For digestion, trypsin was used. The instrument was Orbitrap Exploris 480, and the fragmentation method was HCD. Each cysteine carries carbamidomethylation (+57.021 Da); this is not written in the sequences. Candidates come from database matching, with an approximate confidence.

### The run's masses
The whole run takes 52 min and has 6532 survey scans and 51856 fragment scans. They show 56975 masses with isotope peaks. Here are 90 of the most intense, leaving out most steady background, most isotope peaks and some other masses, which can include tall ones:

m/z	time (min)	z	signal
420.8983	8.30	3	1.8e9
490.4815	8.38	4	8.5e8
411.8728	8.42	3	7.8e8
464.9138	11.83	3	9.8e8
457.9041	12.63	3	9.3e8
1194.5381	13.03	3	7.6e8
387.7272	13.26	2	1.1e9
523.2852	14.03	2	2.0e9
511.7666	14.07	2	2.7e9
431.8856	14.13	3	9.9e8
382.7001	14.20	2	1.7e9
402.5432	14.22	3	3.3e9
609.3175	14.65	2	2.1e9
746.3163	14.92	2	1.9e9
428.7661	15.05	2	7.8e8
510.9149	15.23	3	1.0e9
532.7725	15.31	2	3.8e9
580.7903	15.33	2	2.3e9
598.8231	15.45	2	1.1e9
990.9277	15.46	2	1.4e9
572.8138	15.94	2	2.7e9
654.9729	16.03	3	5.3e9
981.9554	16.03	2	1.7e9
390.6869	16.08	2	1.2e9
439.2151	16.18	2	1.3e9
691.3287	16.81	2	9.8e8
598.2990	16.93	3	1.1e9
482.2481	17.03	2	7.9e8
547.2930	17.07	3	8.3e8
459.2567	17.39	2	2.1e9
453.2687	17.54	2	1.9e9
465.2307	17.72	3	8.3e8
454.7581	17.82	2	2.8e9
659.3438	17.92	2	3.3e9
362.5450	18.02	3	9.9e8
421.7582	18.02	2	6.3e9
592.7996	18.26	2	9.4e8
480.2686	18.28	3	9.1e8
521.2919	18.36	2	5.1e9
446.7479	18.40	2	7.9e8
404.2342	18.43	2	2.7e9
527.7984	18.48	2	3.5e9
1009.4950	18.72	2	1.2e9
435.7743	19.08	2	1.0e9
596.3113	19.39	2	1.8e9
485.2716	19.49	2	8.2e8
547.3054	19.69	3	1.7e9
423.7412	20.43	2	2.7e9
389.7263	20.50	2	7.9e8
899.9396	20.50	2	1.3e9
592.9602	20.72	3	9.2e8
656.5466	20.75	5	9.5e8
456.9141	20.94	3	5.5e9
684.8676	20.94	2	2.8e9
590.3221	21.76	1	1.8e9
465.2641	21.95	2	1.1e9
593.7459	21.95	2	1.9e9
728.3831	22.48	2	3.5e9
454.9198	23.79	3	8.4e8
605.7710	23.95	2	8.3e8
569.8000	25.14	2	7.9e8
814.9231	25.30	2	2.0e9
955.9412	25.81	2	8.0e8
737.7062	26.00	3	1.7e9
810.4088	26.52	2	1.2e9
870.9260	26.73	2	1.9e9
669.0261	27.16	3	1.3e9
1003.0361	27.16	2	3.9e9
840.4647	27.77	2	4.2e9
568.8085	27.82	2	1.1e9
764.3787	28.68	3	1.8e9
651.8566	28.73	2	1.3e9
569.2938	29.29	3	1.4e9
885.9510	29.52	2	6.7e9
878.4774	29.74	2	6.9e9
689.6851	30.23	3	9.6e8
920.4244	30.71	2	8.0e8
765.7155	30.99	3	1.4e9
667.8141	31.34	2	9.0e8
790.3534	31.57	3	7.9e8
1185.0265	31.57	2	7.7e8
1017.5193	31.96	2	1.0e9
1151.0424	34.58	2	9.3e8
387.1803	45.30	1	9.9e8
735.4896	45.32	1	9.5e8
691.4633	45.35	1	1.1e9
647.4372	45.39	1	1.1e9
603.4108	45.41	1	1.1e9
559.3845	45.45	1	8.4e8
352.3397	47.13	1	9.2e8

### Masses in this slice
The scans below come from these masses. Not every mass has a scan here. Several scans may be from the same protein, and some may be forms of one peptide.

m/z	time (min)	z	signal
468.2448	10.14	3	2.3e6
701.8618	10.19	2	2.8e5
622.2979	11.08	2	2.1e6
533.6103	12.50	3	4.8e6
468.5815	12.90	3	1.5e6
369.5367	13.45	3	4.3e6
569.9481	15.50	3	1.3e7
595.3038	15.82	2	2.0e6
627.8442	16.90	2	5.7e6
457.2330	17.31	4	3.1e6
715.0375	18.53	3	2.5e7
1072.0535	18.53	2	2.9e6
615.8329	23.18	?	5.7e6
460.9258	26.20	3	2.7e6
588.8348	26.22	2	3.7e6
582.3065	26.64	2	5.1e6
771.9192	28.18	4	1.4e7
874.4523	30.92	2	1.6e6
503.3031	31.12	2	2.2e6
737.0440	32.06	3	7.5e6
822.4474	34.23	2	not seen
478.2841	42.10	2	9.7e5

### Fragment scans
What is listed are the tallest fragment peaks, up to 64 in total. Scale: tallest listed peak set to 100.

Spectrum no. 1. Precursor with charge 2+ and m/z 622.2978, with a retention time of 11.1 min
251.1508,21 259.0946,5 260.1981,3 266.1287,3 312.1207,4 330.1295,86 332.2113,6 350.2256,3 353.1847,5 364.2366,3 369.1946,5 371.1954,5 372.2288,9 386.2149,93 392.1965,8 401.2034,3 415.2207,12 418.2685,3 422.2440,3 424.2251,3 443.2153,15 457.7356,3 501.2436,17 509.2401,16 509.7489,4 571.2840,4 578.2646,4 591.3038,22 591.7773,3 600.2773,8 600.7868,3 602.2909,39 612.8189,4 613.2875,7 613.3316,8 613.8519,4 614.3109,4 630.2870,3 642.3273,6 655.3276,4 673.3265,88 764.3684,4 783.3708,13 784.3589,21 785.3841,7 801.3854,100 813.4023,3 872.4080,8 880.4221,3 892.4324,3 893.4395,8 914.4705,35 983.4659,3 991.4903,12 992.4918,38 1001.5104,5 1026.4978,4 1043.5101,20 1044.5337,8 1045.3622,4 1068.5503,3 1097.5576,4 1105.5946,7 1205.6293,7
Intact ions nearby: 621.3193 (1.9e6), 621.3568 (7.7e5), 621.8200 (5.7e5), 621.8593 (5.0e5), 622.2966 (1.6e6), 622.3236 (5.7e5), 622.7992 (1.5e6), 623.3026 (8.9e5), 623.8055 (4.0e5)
ID: AEEIQATDPNR [0.99]
Ions assigned: 259.0946: int(EE); 312.1207: b3-H2O; 330.1295: b3; 353.1847: int(EIQ-H2O); 371.1954: int(EIQ); 386.2149: y3; 392.1965: y7-H2O^2+; 415.2207: a4; 443.2153: b4; 457.7356: y8^2+; 501.2436: y4; 578.2646: y10-NH3^2+; 602.2909: y5; 613.2875: prec-H2O^2+; 673.3265: y6; 783.3708: y7-H2O; 784.3589: y7-NH3; 801.3854: y7; 914.4705: y8; 1026.4978: y9-NH3; 1043.5101: y9

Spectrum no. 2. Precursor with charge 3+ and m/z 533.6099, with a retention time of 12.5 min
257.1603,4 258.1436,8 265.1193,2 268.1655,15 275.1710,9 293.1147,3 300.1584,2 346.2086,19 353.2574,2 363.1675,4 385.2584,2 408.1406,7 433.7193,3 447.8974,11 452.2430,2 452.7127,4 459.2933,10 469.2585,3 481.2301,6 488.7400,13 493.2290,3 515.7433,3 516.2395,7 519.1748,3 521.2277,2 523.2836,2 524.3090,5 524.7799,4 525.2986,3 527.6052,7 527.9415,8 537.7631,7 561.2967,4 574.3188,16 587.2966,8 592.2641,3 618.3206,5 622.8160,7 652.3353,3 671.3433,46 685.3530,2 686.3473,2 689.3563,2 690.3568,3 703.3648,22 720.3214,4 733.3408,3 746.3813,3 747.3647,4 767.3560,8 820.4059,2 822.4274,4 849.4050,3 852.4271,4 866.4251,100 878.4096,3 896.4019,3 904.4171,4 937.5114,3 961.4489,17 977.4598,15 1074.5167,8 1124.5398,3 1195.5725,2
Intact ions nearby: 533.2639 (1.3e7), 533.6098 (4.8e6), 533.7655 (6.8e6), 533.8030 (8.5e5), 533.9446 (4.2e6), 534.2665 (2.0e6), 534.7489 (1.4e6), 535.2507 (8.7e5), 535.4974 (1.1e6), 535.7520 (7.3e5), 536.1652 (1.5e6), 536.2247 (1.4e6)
ID: none found

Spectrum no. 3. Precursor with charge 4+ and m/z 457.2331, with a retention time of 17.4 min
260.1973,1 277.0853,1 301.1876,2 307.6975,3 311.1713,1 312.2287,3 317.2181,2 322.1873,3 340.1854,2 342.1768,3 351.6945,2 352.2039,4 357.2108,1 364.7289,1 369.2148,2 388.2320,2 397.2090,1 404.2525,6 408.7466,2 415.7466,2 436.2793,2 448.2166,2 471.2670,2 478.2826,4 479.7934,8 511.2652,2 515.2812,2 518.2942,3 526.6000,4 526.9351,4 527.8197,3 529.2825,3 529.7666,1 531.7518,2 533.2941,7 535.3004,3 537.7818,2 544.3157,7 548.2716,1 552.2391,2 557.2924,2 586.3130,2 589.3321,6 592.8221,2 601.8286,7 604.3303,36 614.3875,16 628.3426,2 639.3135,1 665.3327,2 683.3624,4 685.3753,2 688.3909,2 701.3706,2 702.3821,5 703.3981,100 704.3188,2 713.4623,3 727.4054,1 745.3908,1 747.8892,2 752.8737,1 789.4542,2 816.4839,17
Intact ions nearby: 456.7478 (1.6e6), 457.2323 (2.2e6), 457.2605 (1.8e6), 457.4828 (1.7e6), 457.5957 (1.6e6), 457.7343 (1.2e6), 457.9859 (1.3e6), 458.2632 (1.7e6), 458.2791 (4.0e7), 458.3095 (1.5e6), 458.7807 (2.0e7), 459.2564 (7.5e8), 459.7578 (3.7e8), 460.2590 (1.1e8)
ID: ALM(ox)EYDESLRGELRK [0.90]
Ions assigned: 397.2090: b4-CH4SO; 436.2793: y7^2+; 479.7934: y8^2+; 544.3157: y9^2+; 592.8221: y10-H2O^2+; 601.8286: y10^2+; 683.3624: y11^2+; 747.8892: y12^2+

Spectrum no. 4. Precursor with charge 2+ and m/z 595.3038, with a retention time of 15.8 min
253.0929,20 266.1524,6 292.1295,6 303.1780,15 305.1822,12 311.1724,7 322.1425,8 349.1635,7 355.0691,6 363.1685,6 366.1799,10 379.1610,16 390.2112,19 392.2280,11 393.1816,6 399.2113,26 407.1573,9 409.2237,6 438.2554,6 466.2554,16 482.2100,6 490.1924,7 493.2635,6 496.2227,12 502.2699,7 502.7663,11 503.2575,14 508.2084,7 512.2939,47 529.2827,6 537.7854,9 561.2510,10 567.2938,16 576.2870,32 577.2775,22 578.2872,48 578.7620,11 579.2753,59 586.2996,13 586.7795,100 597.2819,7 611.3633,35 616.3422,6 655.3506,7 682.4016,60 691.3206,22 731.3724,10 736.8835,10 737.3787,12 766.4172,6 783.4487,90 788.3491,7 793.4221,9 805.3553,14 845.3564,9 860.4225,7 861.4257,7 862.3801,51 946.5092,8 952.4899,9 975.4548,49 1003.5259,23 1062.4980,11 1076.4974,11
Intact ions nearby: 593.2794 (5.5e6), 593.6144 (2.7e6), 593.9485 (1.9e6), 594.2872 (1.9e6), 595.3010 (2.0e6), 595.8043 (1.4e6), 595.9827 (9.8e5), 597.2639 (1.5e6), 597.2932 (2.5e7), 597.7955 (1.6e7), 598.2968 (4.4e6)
ID: DAGYTAVISHR [0.99]
Ions assigned: 292.1295: int(AGY); 322.1425: int(GYT); 379.1610: a4; 392.2280: y7^2+; 399.2113: y3; 407.1573: b4; 490.1924: b5-H2O; 493.2635: y9-H2O^2+; 502.2699: y9^2+; 508.2084: b5; 512.2939: y4; 537.7854: y10^2+; 586.2996: prec-H2O^2+; 611.3633: y5; 682.4016: y6; 766.4172: y7-NH3; 783.4487: y7; 860.4225: b9-H2O; 861.4257: b9-H2O isotope; 946.5092: y8; 1003.5259: y9

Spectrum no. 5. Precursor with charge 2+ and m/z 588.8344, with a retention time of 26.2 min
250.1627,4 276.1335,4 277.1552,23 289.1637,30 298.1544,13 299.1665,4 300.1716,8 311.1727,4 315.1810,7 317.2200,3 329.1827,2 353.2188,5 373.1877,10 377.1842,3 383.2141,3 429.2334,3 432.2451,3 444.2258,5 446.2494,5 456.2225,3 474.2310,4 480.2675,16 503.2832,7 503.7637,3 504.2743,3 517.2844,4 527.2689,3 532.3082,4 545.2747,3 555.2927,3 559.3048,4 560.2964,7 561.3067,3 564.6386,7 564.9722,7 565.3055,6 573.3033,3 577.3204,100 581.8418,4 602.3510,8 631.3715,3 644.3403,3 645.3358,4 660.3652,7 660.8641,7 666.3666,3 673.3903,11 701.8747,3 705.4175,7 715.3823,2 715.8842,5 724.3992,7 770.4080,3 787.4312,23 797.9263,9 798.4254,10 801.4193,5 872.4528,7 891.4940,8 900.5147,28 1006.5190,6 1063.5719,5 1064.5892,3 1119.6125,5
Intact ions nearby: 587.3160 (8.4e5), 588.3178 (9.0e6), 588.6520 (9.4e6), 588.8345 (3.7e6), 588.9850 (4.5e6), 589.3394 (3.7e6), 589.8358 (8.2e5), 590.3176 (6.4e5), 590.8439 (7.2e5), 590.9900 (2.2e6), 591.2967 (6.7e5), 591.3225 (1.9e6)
ID: LYLNAVADAVK [0.99]
Ions assigned: 277.1552: b2; 317.2200: y3; 432.2451: y4; 503.2832: y5; 602.3510: y6; 673.3903: y7; 770.4080: y8-NH3; 787.4312: y8; 900.5147: y9; 1063.5719: y10
Probable co-eluting peptide: APFQTVLDWKPPHAR (3+), giving 383.2141: y3; 444.2258: b4; 480.2675: y4; 545.2747: b5; 577.3204: y5; 644.3403: b6; 705.4175: y6; 872.4528: b8; 891.4940: y7; 1006.5190: y8; 1119.6125: y9

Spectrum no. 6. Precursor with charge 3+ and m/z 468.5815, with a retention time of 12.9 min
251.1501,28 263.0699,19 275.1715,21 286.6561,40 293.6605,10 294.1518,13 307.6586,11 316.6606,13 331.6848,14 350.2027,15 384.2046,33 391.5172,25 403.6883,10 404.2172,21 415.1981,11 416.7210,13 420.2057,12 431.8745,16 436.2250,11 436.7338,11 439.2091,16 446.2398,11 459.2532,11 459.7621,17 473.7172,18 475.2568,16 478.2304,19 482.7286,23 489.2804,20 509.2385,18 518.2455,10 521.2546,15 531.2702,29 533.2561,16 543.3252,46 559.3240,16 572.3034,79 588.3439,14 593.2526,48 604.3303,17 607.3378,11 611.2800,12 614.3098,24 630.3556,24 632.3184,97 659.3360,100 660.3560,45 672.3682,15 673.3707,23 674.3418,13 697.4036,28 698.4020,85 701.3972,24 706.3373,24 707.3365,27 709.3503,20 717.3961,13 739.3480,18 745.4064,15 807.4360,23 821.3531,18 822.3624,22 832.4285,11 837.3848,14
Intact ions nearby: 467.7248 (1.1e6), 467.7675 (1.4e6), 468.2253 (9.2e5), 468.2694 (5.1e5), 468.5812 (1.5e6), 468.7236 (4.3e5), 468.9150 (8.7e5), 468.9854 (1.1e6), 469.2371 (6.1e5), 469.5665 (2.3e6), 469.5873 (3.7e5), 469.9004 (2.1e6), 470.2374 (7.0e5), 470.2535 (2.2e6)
ID: M(ox)RLNTLSPAEGAK [0.99]
Ions assigned: 275.1715: y3; 286.6561: y6^2+; 307.6586: b5-H2O^2+; 316.6606: b5^2+; 404.2172: y4; 416.7210: b7^2+; 475.2568: y5; 531.2702: b4; 572.3034: y6; 614.3098: b5-H2O; 632.3184: b5; 659.3360: y7; 745.4064: b6; 832.4285: b7

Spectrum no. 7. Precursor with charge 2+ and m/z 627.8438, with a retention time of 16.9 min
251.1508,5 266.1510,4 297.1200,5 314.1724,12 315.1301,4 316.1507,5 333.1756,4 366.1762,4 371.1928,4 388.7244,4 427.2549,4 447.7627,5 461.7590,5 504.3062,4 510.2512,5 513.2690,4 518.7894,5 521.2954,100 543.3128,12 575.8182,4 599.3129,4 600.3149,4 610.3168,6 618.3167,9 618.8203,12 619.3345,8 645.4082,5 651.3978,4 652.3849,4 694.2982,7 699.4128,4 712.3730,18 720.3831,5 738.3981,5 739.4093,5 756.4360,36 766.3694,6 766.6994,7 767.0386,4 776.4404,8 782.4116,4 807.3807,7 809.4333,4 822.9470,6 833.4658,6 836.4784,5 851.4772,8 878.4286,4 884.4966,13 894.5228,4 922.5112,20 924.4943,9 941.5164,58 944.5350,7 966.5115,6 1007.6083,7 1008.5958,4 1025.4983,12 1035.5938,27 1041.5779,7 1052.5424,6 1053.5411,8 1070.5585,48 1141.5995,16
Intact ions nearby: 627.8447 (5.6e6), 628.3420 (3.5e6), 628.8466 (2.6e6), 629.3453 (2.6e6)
ID: LAEGQGRPLLNS [0.99]
Ions assigned: 297.1200: int(EGQ-H2O); 314.1724: b3; 315.1301: int(EGQ); 316.1507: y3-NH3; 333.1756: y3; 371.1928: b4; 461.7590: b9^2+; 543.3128: y5; 619.3345: prec-NH3^2+; 699.4128: y6; 712.3730: b7; 739.4093: y7-NH3; 756.4360: y7; 809.4333: b8; 884.4966: y8; 922.5112: b9; 924.4943: y9-NH3; 941.5164: y9; 1035.5938: b10; 1052.5424: y10-H2O; 1053.5411: y10-NH3; 1070.5585: y10; 1141.5995: y11

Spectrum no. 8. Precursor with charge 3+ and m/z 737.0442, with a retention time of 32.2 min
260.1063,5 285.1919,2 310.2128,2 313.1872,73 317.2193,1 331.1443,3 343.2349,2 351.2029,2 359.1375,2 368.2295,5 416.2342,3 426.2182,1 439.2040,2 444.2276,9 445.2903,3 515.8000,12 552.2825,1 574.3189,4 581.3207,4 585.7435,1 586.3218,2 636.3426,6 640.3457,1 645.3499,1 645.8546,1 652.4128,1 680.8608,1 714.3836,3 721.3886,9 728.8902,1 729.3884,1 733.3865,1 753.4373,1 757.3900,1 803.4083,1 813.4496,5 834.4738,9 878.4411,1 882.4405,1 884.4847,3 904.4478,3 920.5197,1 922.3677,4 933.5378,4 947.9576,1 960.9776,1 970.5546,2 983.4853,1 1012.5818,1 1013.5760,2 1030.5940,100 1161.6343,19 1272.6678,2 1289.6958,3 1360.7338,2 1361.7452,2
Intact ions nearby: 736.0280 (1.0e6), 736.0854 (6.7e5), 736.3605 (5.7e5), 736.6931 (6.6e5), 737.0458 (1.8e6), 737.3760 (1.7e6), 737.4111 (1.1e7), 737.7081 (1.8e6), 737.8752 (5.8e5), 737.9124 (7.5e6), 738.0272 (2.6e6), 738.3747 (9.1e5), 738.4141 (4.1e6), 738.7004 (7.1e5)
ID: SIALLSGEDPDKWYPYGGIK [0.40] or RPFAGRPKDVEM(ox)YELDLR picked at isotope +1 [0.10]
Ions assigned (top candidate): 317.2193: y3; 904.4478: y16-NH3^2+; 960.9776: y17-NH3^2+; 983.4853: b10
Probable co-eluting peptide: IAQMPVLFEQVAK (2+), giving 313.1872: b3; 444.2276: b4; 574.3189: y5; 640.3457: b6; 721.3886: y6; 753.4373: b7; 834.4738: y7; 933.5378: y8; 1030.5940: y9; 1161.6343: y10; 1289.6958: y11; 1360.7338: y12

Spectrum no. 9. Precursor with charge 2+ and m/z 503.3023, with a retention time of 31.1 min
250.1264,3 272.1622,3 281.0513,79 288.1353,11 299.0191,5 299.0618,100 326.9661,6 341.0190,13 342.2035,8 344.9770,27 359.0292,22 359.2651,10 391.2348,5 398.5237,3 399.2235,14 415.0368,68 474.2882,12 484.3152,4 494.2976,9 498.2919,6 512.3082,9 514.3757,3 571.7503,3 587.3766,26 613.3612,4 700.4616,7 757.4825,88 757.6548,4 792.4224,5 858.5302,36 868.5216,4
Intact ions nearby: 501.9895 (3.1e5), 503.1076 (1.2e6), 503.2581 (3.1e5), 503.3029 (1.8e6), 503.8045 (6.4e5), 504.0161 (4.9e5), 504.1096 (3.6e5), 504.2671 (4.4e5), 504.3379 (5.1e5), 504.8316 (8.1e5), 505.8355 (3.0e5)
ID: FTGIIDLVK [0.99]
Ions assigned: 272.1622: int(TGI); 288.1353: b3-H2O; 342.2035: int(IID); 359.2651: y3; 399.2235: int(GIID); 474.2882: y4; 494.2976: prec-H2O^2+; 587.3766: y5; 700.4616: y6; 757.4825: y7; 858.5302: y8

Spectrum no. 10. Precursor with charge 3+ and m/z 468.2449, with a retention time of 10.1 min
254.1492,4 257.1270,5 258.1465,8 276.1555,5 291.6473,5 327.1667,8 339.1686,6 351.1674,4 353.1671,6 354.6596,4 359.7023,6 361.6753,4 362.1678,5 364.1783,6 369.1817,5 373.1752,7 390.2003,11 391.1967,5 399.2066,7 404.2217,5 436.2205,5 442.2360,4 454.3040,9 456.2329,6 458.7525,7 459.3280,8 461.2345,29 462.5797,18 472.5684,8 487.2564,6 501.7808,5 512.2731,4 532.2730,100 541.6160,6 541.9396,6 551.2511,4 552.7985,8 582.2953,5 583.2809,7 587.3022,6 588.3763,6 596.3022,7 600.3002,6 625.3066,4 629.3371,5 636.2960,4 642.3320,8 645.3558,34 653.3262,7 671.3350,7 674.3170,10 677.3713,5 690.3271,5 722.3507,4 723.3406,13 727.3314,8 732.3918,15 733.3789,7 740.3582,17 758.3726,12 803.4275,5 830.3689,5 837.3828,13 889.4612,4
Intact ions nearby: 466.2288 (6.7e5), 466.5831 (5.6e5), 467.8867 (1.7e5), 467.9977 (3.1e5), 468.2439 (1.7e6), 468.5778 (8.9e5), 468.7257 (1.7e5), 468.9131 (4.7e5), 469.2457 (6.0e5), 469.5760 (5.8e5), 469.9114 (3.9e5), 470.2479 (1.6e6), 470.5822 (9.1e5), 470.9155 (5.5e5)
ID: EKEVNASIAANEK [0.99]
Ions assigned: 257.1270: int(AAN); 258.1465: b2; 276.1555: y2; 291.6473: b5-H2O^2+; 327.1667: b6-H2O^2+; 369.1817: b3-H2O; 373.1752: y3-NH3; 390.2003: y3; 461.2345: y4; 532.2730: y5; 582.2953: b5-H2O; 583.2809: b5-NH3; 600.3002: b5; 645.3558: y6; 653.3262: b6-H2O; 671.3350: b6; 732.3918: y7; 740.3582: b7-H2O; 758.3726: b7; 803.4275: y8

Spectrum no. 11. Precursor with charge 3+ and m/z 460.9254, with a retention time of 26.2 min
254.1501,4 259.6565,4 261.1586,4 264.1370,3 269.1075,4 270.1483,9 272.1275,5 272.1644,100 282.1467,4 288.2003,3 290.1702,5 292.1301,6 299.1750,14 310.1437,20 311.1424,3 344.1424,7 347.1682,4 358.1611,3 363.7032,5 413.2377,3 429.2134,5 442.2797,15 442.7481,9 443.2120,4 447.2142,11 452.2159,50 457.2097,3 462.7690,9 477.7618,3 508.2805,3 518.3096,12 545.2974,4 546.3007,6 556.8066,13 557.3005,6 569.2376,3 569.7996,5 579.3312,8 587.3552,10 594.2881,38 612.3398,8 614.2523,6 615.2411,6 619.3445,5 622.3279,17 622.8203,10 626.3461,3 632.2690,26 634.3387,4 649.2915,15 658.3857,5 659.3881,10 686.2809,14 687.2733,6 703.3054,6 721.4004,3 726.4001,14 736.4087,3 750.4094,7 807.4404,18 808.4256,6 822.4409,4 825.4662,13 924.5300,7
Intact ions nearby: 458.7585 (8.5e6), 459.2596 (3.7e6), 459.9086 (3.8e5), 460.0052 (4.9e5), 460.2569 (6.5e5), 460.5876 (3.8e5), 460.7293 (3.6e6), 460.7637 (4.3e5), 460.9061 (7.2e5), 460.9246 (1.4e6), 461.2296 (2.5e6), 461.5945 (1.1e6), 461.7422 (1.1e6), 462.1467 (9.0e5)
ID: IDEVVVFHPLGR [0.90]
Ions assigned: 290.1702: y5^2+; 358.1611: b3; 363.7032: y6^2+; 413.2377: y7^2+; 462.7690: y8^2+; 579.3312: y5; 634.3387: y11^2+; 726.4001: y6; 825.4662: y7; 924.5300: y8

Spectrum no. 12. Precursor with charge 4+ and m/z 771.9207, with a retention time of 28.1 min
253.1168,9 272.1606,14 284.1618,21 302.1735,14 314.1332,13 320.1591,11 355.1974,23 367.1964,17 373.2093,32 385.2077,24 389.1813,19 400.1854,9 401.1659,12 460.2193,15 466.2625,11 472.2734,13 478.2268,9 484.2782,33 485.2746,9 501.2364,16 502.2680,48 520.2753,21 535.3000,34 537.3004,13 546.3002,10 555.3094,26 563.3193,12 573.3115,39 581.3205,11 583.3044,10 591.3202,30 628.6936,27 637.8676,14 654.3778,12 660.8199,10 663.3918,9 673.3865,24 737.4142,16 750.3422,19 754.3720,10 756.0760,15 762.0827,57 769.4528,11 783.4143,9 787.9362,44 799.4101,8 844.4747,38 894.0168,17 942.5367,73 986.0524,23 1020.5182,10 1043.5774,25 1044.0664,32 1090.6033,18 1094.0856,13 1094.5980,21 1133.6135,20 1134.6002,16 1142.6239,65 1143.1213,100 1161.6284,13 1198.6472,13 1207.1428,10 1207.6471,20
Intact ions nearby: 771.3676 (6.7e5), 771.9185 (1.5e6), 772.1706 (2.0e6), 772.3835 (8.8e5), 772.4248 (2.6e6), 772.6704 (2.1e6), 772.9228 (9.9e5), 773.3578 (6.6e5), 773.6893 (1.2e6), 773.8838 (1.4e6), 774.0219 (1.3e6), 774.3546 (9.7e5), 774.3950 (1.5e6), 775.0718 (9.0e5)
ID: SITTVAVEPTDSPVITQALAGQEIKPGPHK [0.99]
Ions assigned: 272.1606: int(TVA); 284.1618: b3-H2O; 302.1735: b3; 314.1332: int(PTD); 373.2093: int(TTVA); 385.2077: b4-H2O; 401.1659: int(PTDS); 484.2782: b5-H2O; 535.3000: y5; 537.3004: y10-NH3^2+; 555.3094: b6-H2O; 563.3193: y16^3+; 581.3205: y11^2+; 628.6936: y18^3+; 637.8676: y12^2+; 654.3778: b7-H2O; 663.3918: y6; 673.3865: y13^2+; 737.4142: y14^2+; 762.0827: y22^3+; 783.4143: b8-H2O; 787.9362: y15^2+; 844.4747: y16^2+; 894.0168: y17^2+; 942.5367: y18^2+; 986.0524: y19^2+; 1043.5774: y20^2+; 1090.6033: y10; 1094.0856: y21^2+; 1133.6135: y22-H2O^2+; 1142.6239: y22^2+; 1143.1213: y22^2+ isotope; 1161.6284: y11; 1198.6472: y23-NH3^2+; 1207.1428: y23^2+; 1207.6471: y23^2+ isotope

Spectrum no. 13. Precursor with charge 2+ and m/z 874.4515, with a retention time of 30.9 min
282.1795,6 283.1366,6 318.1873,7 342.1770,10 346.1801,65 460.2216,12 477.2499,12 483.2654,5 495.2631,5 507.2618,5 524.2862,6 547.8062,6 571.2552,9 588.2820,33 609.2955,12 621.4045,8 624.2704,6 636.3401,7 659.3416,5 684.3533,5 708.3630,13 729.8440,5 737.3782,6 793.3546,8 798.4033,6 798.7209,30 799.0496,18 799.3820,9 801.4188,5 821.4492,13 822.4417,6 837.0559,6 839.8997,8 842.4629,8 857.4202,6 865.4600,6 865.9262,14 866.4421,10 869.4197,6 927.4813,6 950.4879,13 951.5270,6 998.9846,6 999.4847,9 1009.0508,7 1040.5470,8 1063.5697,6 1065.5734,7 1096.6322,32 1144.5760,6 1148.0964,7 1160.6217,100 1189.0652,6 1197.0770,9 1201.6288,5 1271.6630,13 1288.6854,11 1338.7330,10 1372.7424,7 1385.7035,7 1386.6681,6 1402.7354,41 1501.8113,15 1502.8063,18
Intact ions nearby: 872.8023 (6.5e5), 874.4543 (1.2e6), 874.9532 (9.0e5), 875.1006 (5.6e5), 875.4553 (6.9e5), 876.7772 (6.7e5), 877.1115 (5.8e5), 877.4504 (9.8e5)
ID: M(ox)VVNQPLELVDM(ox)VTK [0.99]
Ions assigned: 282.1795: b3-CH4SO; 318.1873: a3; 342.1770: int(VNQ); 346.1801: b3; 460.2216: b4; 524.2862: b5-CH4SO; 571.2552: b5-NH3; 588.2820: b5; 609.2955: y5; 636.3401: y11-NH3^2+; 708.3630: y6; 821.4492: y7; 865.4600: prec-H2O^2+; 865.9262: prec-NH3^2+; 950.4879: y8; 1040.5470: b9; 1063.5697: y9; 1096.6322: y10-CH4SO; 1160.6217: y10; 1271.6630: y11-NH3; 1288.6854: y11; 1338.7330: y12-CH4SO; 1385.7035: y12-NH3; 1402.7354: y12; 1501.8113: y13; 1502.8063: y13 isotope

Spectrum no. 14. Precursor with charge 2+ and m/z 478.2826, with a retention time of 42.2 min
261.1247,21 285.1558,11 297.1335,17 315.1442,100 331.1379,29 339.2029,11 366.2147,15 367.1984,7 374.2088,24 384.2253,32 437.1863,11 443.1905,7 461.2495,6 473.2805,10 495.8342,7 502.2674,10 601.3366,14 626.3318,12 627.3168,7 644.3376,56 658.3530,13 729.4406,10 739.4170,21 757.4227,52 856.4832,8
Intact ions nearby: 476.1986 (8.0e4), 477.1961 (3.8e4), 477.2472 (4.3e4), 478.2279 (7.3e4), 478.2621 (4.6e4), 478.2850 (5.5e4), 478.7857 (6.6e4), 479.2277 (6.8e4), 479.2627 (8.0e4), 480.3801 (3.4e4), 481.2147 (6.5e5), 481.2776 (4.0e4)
ID: VVLATGNPGK [0.85]
Ions assigned: 626.3318: y7-H2O; 627.3168: y7-NH3; 644.3376: y7; 739.4170: y8-H2O; 757.4227: y8; 856.4832: y9

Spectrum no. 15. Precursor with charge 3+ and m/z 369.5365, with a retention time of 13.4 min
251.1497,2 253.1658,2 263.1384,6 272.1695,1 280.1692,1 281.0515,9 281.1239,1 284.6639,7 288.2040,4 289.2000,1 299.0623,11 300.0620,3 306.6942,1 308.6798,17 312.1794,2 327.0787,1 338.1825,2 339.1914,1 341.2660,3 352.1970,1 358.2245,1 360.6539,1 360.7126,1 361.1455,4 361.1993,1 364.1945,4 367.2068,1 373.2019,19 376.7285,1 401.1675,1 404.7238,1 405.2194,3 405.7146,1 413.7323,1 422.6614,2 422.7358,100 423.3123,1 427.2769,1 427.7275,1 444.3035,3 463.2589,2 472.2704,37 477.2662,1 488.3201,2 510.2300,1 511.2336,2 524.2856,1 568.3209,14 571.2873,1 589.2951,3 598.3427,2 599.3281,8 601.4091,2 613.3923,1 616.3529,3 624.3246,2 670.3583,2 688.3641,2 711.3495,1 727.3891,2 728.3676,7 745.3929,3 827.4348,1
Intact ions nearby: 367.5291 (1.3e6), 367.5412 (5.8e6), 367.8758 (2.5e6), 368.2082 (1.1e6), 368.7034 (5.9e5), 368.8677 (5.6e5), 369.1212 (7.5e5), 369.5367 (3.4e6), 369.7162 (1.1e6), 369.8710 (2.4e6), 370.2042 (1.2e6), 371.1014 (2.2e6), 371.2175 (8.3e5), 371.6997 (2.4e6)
ID: YVVEGDLRR [0.99]
Ions assigned: 263.1384: b2; 280.1692: y4^2+; 308.6798: y5^2+; 364.1945: y6-H2O^2+; 373.2019: y6^2+; 401.1675: int(VEGD); 413.7323: y7-H2O^2+; 422.7358: y7^2+; 427.2769: y3-NH3; 444.3035: y3; 472.2704: y8^2+; 598.3427: y5-H2O; 599.3281: y5-NH3; 616.3529: y5; 727.3891: y6-H2O; 728.3676: y6-NH3; 745.3929: y6; 827.4348: y7-NH3

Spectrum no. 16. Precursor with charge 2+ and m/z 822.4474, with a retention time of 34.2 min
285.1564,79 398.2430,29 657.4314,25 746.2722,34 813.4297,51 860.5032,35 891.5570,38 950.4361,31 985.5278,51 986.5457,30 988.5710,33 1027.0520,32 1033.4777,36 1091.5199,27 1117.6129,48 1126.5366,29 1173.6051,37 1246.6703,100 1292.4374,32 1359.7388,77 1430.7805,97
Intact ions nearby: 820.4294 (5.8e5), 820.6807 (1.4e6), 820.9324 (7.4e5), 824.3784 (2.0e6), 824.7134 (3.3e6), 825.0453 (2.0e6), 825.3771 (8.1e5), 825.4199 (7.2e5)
ID: NVALEEQAVETLLSK [0.90]
Ions assigned: 285.1564: b3; 398.2430: b4; 860.5032: y8; 988.5710: y9; 1117.6129: y10; 1359.7388: y12; 1430.7805: y13

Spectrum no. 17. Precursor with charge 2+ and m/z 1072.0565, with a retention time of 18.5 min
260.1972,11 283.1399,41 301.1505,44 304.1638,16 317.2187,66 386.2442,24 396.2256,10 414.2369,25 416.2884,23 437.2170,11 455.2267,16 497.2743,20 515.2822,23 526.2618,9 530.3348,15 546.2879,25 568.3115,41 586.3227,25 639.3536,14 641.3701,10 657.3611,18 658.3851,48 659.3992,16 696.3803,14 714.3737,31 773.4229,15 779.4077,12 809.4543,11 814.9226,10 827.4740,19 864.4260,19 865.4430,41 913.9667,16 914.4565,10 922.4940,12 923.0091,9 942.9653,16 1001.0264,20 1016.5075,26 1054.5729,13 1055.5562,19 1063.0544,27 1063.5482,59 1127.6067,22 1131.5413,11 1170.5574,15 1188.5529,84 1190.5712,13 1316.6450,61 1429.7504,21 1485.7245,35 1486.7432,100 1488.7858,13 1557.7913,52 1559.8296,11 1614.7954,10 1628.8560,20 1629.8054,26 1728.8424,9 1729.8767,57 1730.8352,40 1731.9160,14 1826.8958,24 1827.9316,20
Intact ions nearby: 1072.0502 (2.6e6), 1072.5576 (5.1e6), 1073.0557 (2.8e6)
ID: AASAITAAGLKGDNEDQNVGIK [0.99]
Ions assigned: 260.1972: y2; 283.1399: b4-H2O; 301.1505: b4; 317.2187: y3; 386.2442: a5; 396.2256: b5-H2O; 414.2369: b5; 416.2884: y4; 497.2743: b6-H2O; 515.2822: b6; 530.3348: y5; 568.3115: b7-H2O; 586.3227: b7; 639.3536: b8-H2O; 641.3701: y6-NH3; 657.3611: b8; 658.3851: y6; 696.3803: b9-H2O; 714.3737: b9; 773.4229: y7; 779.4077: y15^2+; 809.4543: b10-H2O; 814.9226: y16^2+; 827.4740: b10; 864.4260: b18^2+; 865.4430: y17^2+; 1001.0264: y20^2+; 1016.5075: y9; 1063.0544: prec-H2O^2+; 1063.5482: prec-NH3^2+; 1127.6067: b13; 1131.5413: y10; 1170.5574: y11-H2O; 1188.5529: y11; 1316.6450: y12; 1429.7504: y13; 1485.7245: b16; 1486.7432: y14; 1557.7913: y15; 1628.8560: y16; 1729.8767: y17; 1826.8958: b19

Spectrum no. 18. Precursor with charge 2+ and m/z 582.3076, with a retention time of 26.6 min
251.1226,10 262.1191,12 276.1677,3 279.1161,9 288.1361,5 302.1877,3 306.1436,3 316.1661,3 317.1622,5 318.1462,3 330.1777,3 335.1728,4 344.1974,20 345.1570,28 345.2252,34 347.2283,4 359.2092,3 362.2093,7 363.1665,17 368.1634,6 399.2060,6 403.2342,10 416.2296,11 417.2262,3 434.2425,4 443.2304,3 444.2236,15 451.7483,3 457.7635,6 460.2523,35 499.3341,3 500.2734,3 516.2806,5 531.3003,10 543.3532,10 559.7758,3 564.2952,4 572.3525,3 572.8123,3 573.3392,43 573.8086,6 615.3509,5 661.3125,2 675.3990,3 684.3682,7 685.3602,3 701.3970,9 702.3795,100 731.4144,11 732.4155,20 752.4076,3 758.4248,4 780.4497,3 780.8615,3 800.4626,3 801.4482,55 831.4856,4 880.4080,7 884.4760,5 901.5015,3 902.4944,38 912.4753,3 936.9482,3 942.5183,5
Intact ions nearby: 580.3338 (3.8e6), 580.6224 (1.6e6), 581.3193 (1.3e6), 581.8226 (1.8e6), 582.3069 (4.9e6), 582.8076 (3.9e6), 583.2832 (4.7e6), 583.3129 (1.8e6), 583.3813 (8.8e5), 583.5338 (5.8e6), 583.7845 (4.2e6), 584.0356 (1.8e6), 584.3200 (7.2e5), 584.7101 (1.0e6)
ID: FDTVQVADIR [0.90]
Ions assigned: 403.2342: y3; 573.3392: y5; 684.3682: y6-NH3; 701.3970: y6; 800.4626: y7; 884.4760: y8-NH3; 901.5015: y8

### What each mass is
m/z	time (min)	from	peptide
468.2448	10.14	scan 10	EKEVNASIAANEK
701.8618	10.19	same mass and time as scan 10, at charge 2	EKEVNASIAANEK
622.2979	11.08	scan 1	AEEIQATDPNR
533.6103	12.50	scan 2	no label
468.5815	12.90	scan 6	M(ox)RLNTLSPAEGAK
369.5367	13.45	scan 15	YVVEGDLRR
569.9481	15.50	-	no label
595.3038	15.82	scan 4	DAGYTAVISHR
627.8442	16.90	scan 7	LAEGQGRPLLNS
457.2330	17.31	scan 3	ALM(ox)EYDESLRGELRK
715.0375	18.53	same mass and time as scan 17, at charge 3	AASAITAAGLKGDNEDQNVGIK
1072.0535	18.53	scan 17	AASAITAAGLKGDNEDQNVGIK
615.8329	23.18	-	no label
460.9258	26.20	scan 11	IDEVVVFHPLGR
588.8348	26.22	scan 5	LYLNAVADAVK
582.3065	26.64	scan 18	FDTVQVADIR
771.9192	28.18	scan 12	SITTVAVEPTDSPVITQALAGQEIKPGPHK
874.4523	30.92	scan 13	M(ox)VVNQPLELVDM(ox)VTK
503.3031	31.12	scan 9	FTGIIDLVK
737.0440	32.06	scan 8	SIALLSGEDPDKWYPYGGIK (only a guess)
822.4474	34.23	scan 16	NVALEEQAVETLLSK
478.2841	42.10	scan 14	VVLATGNPGK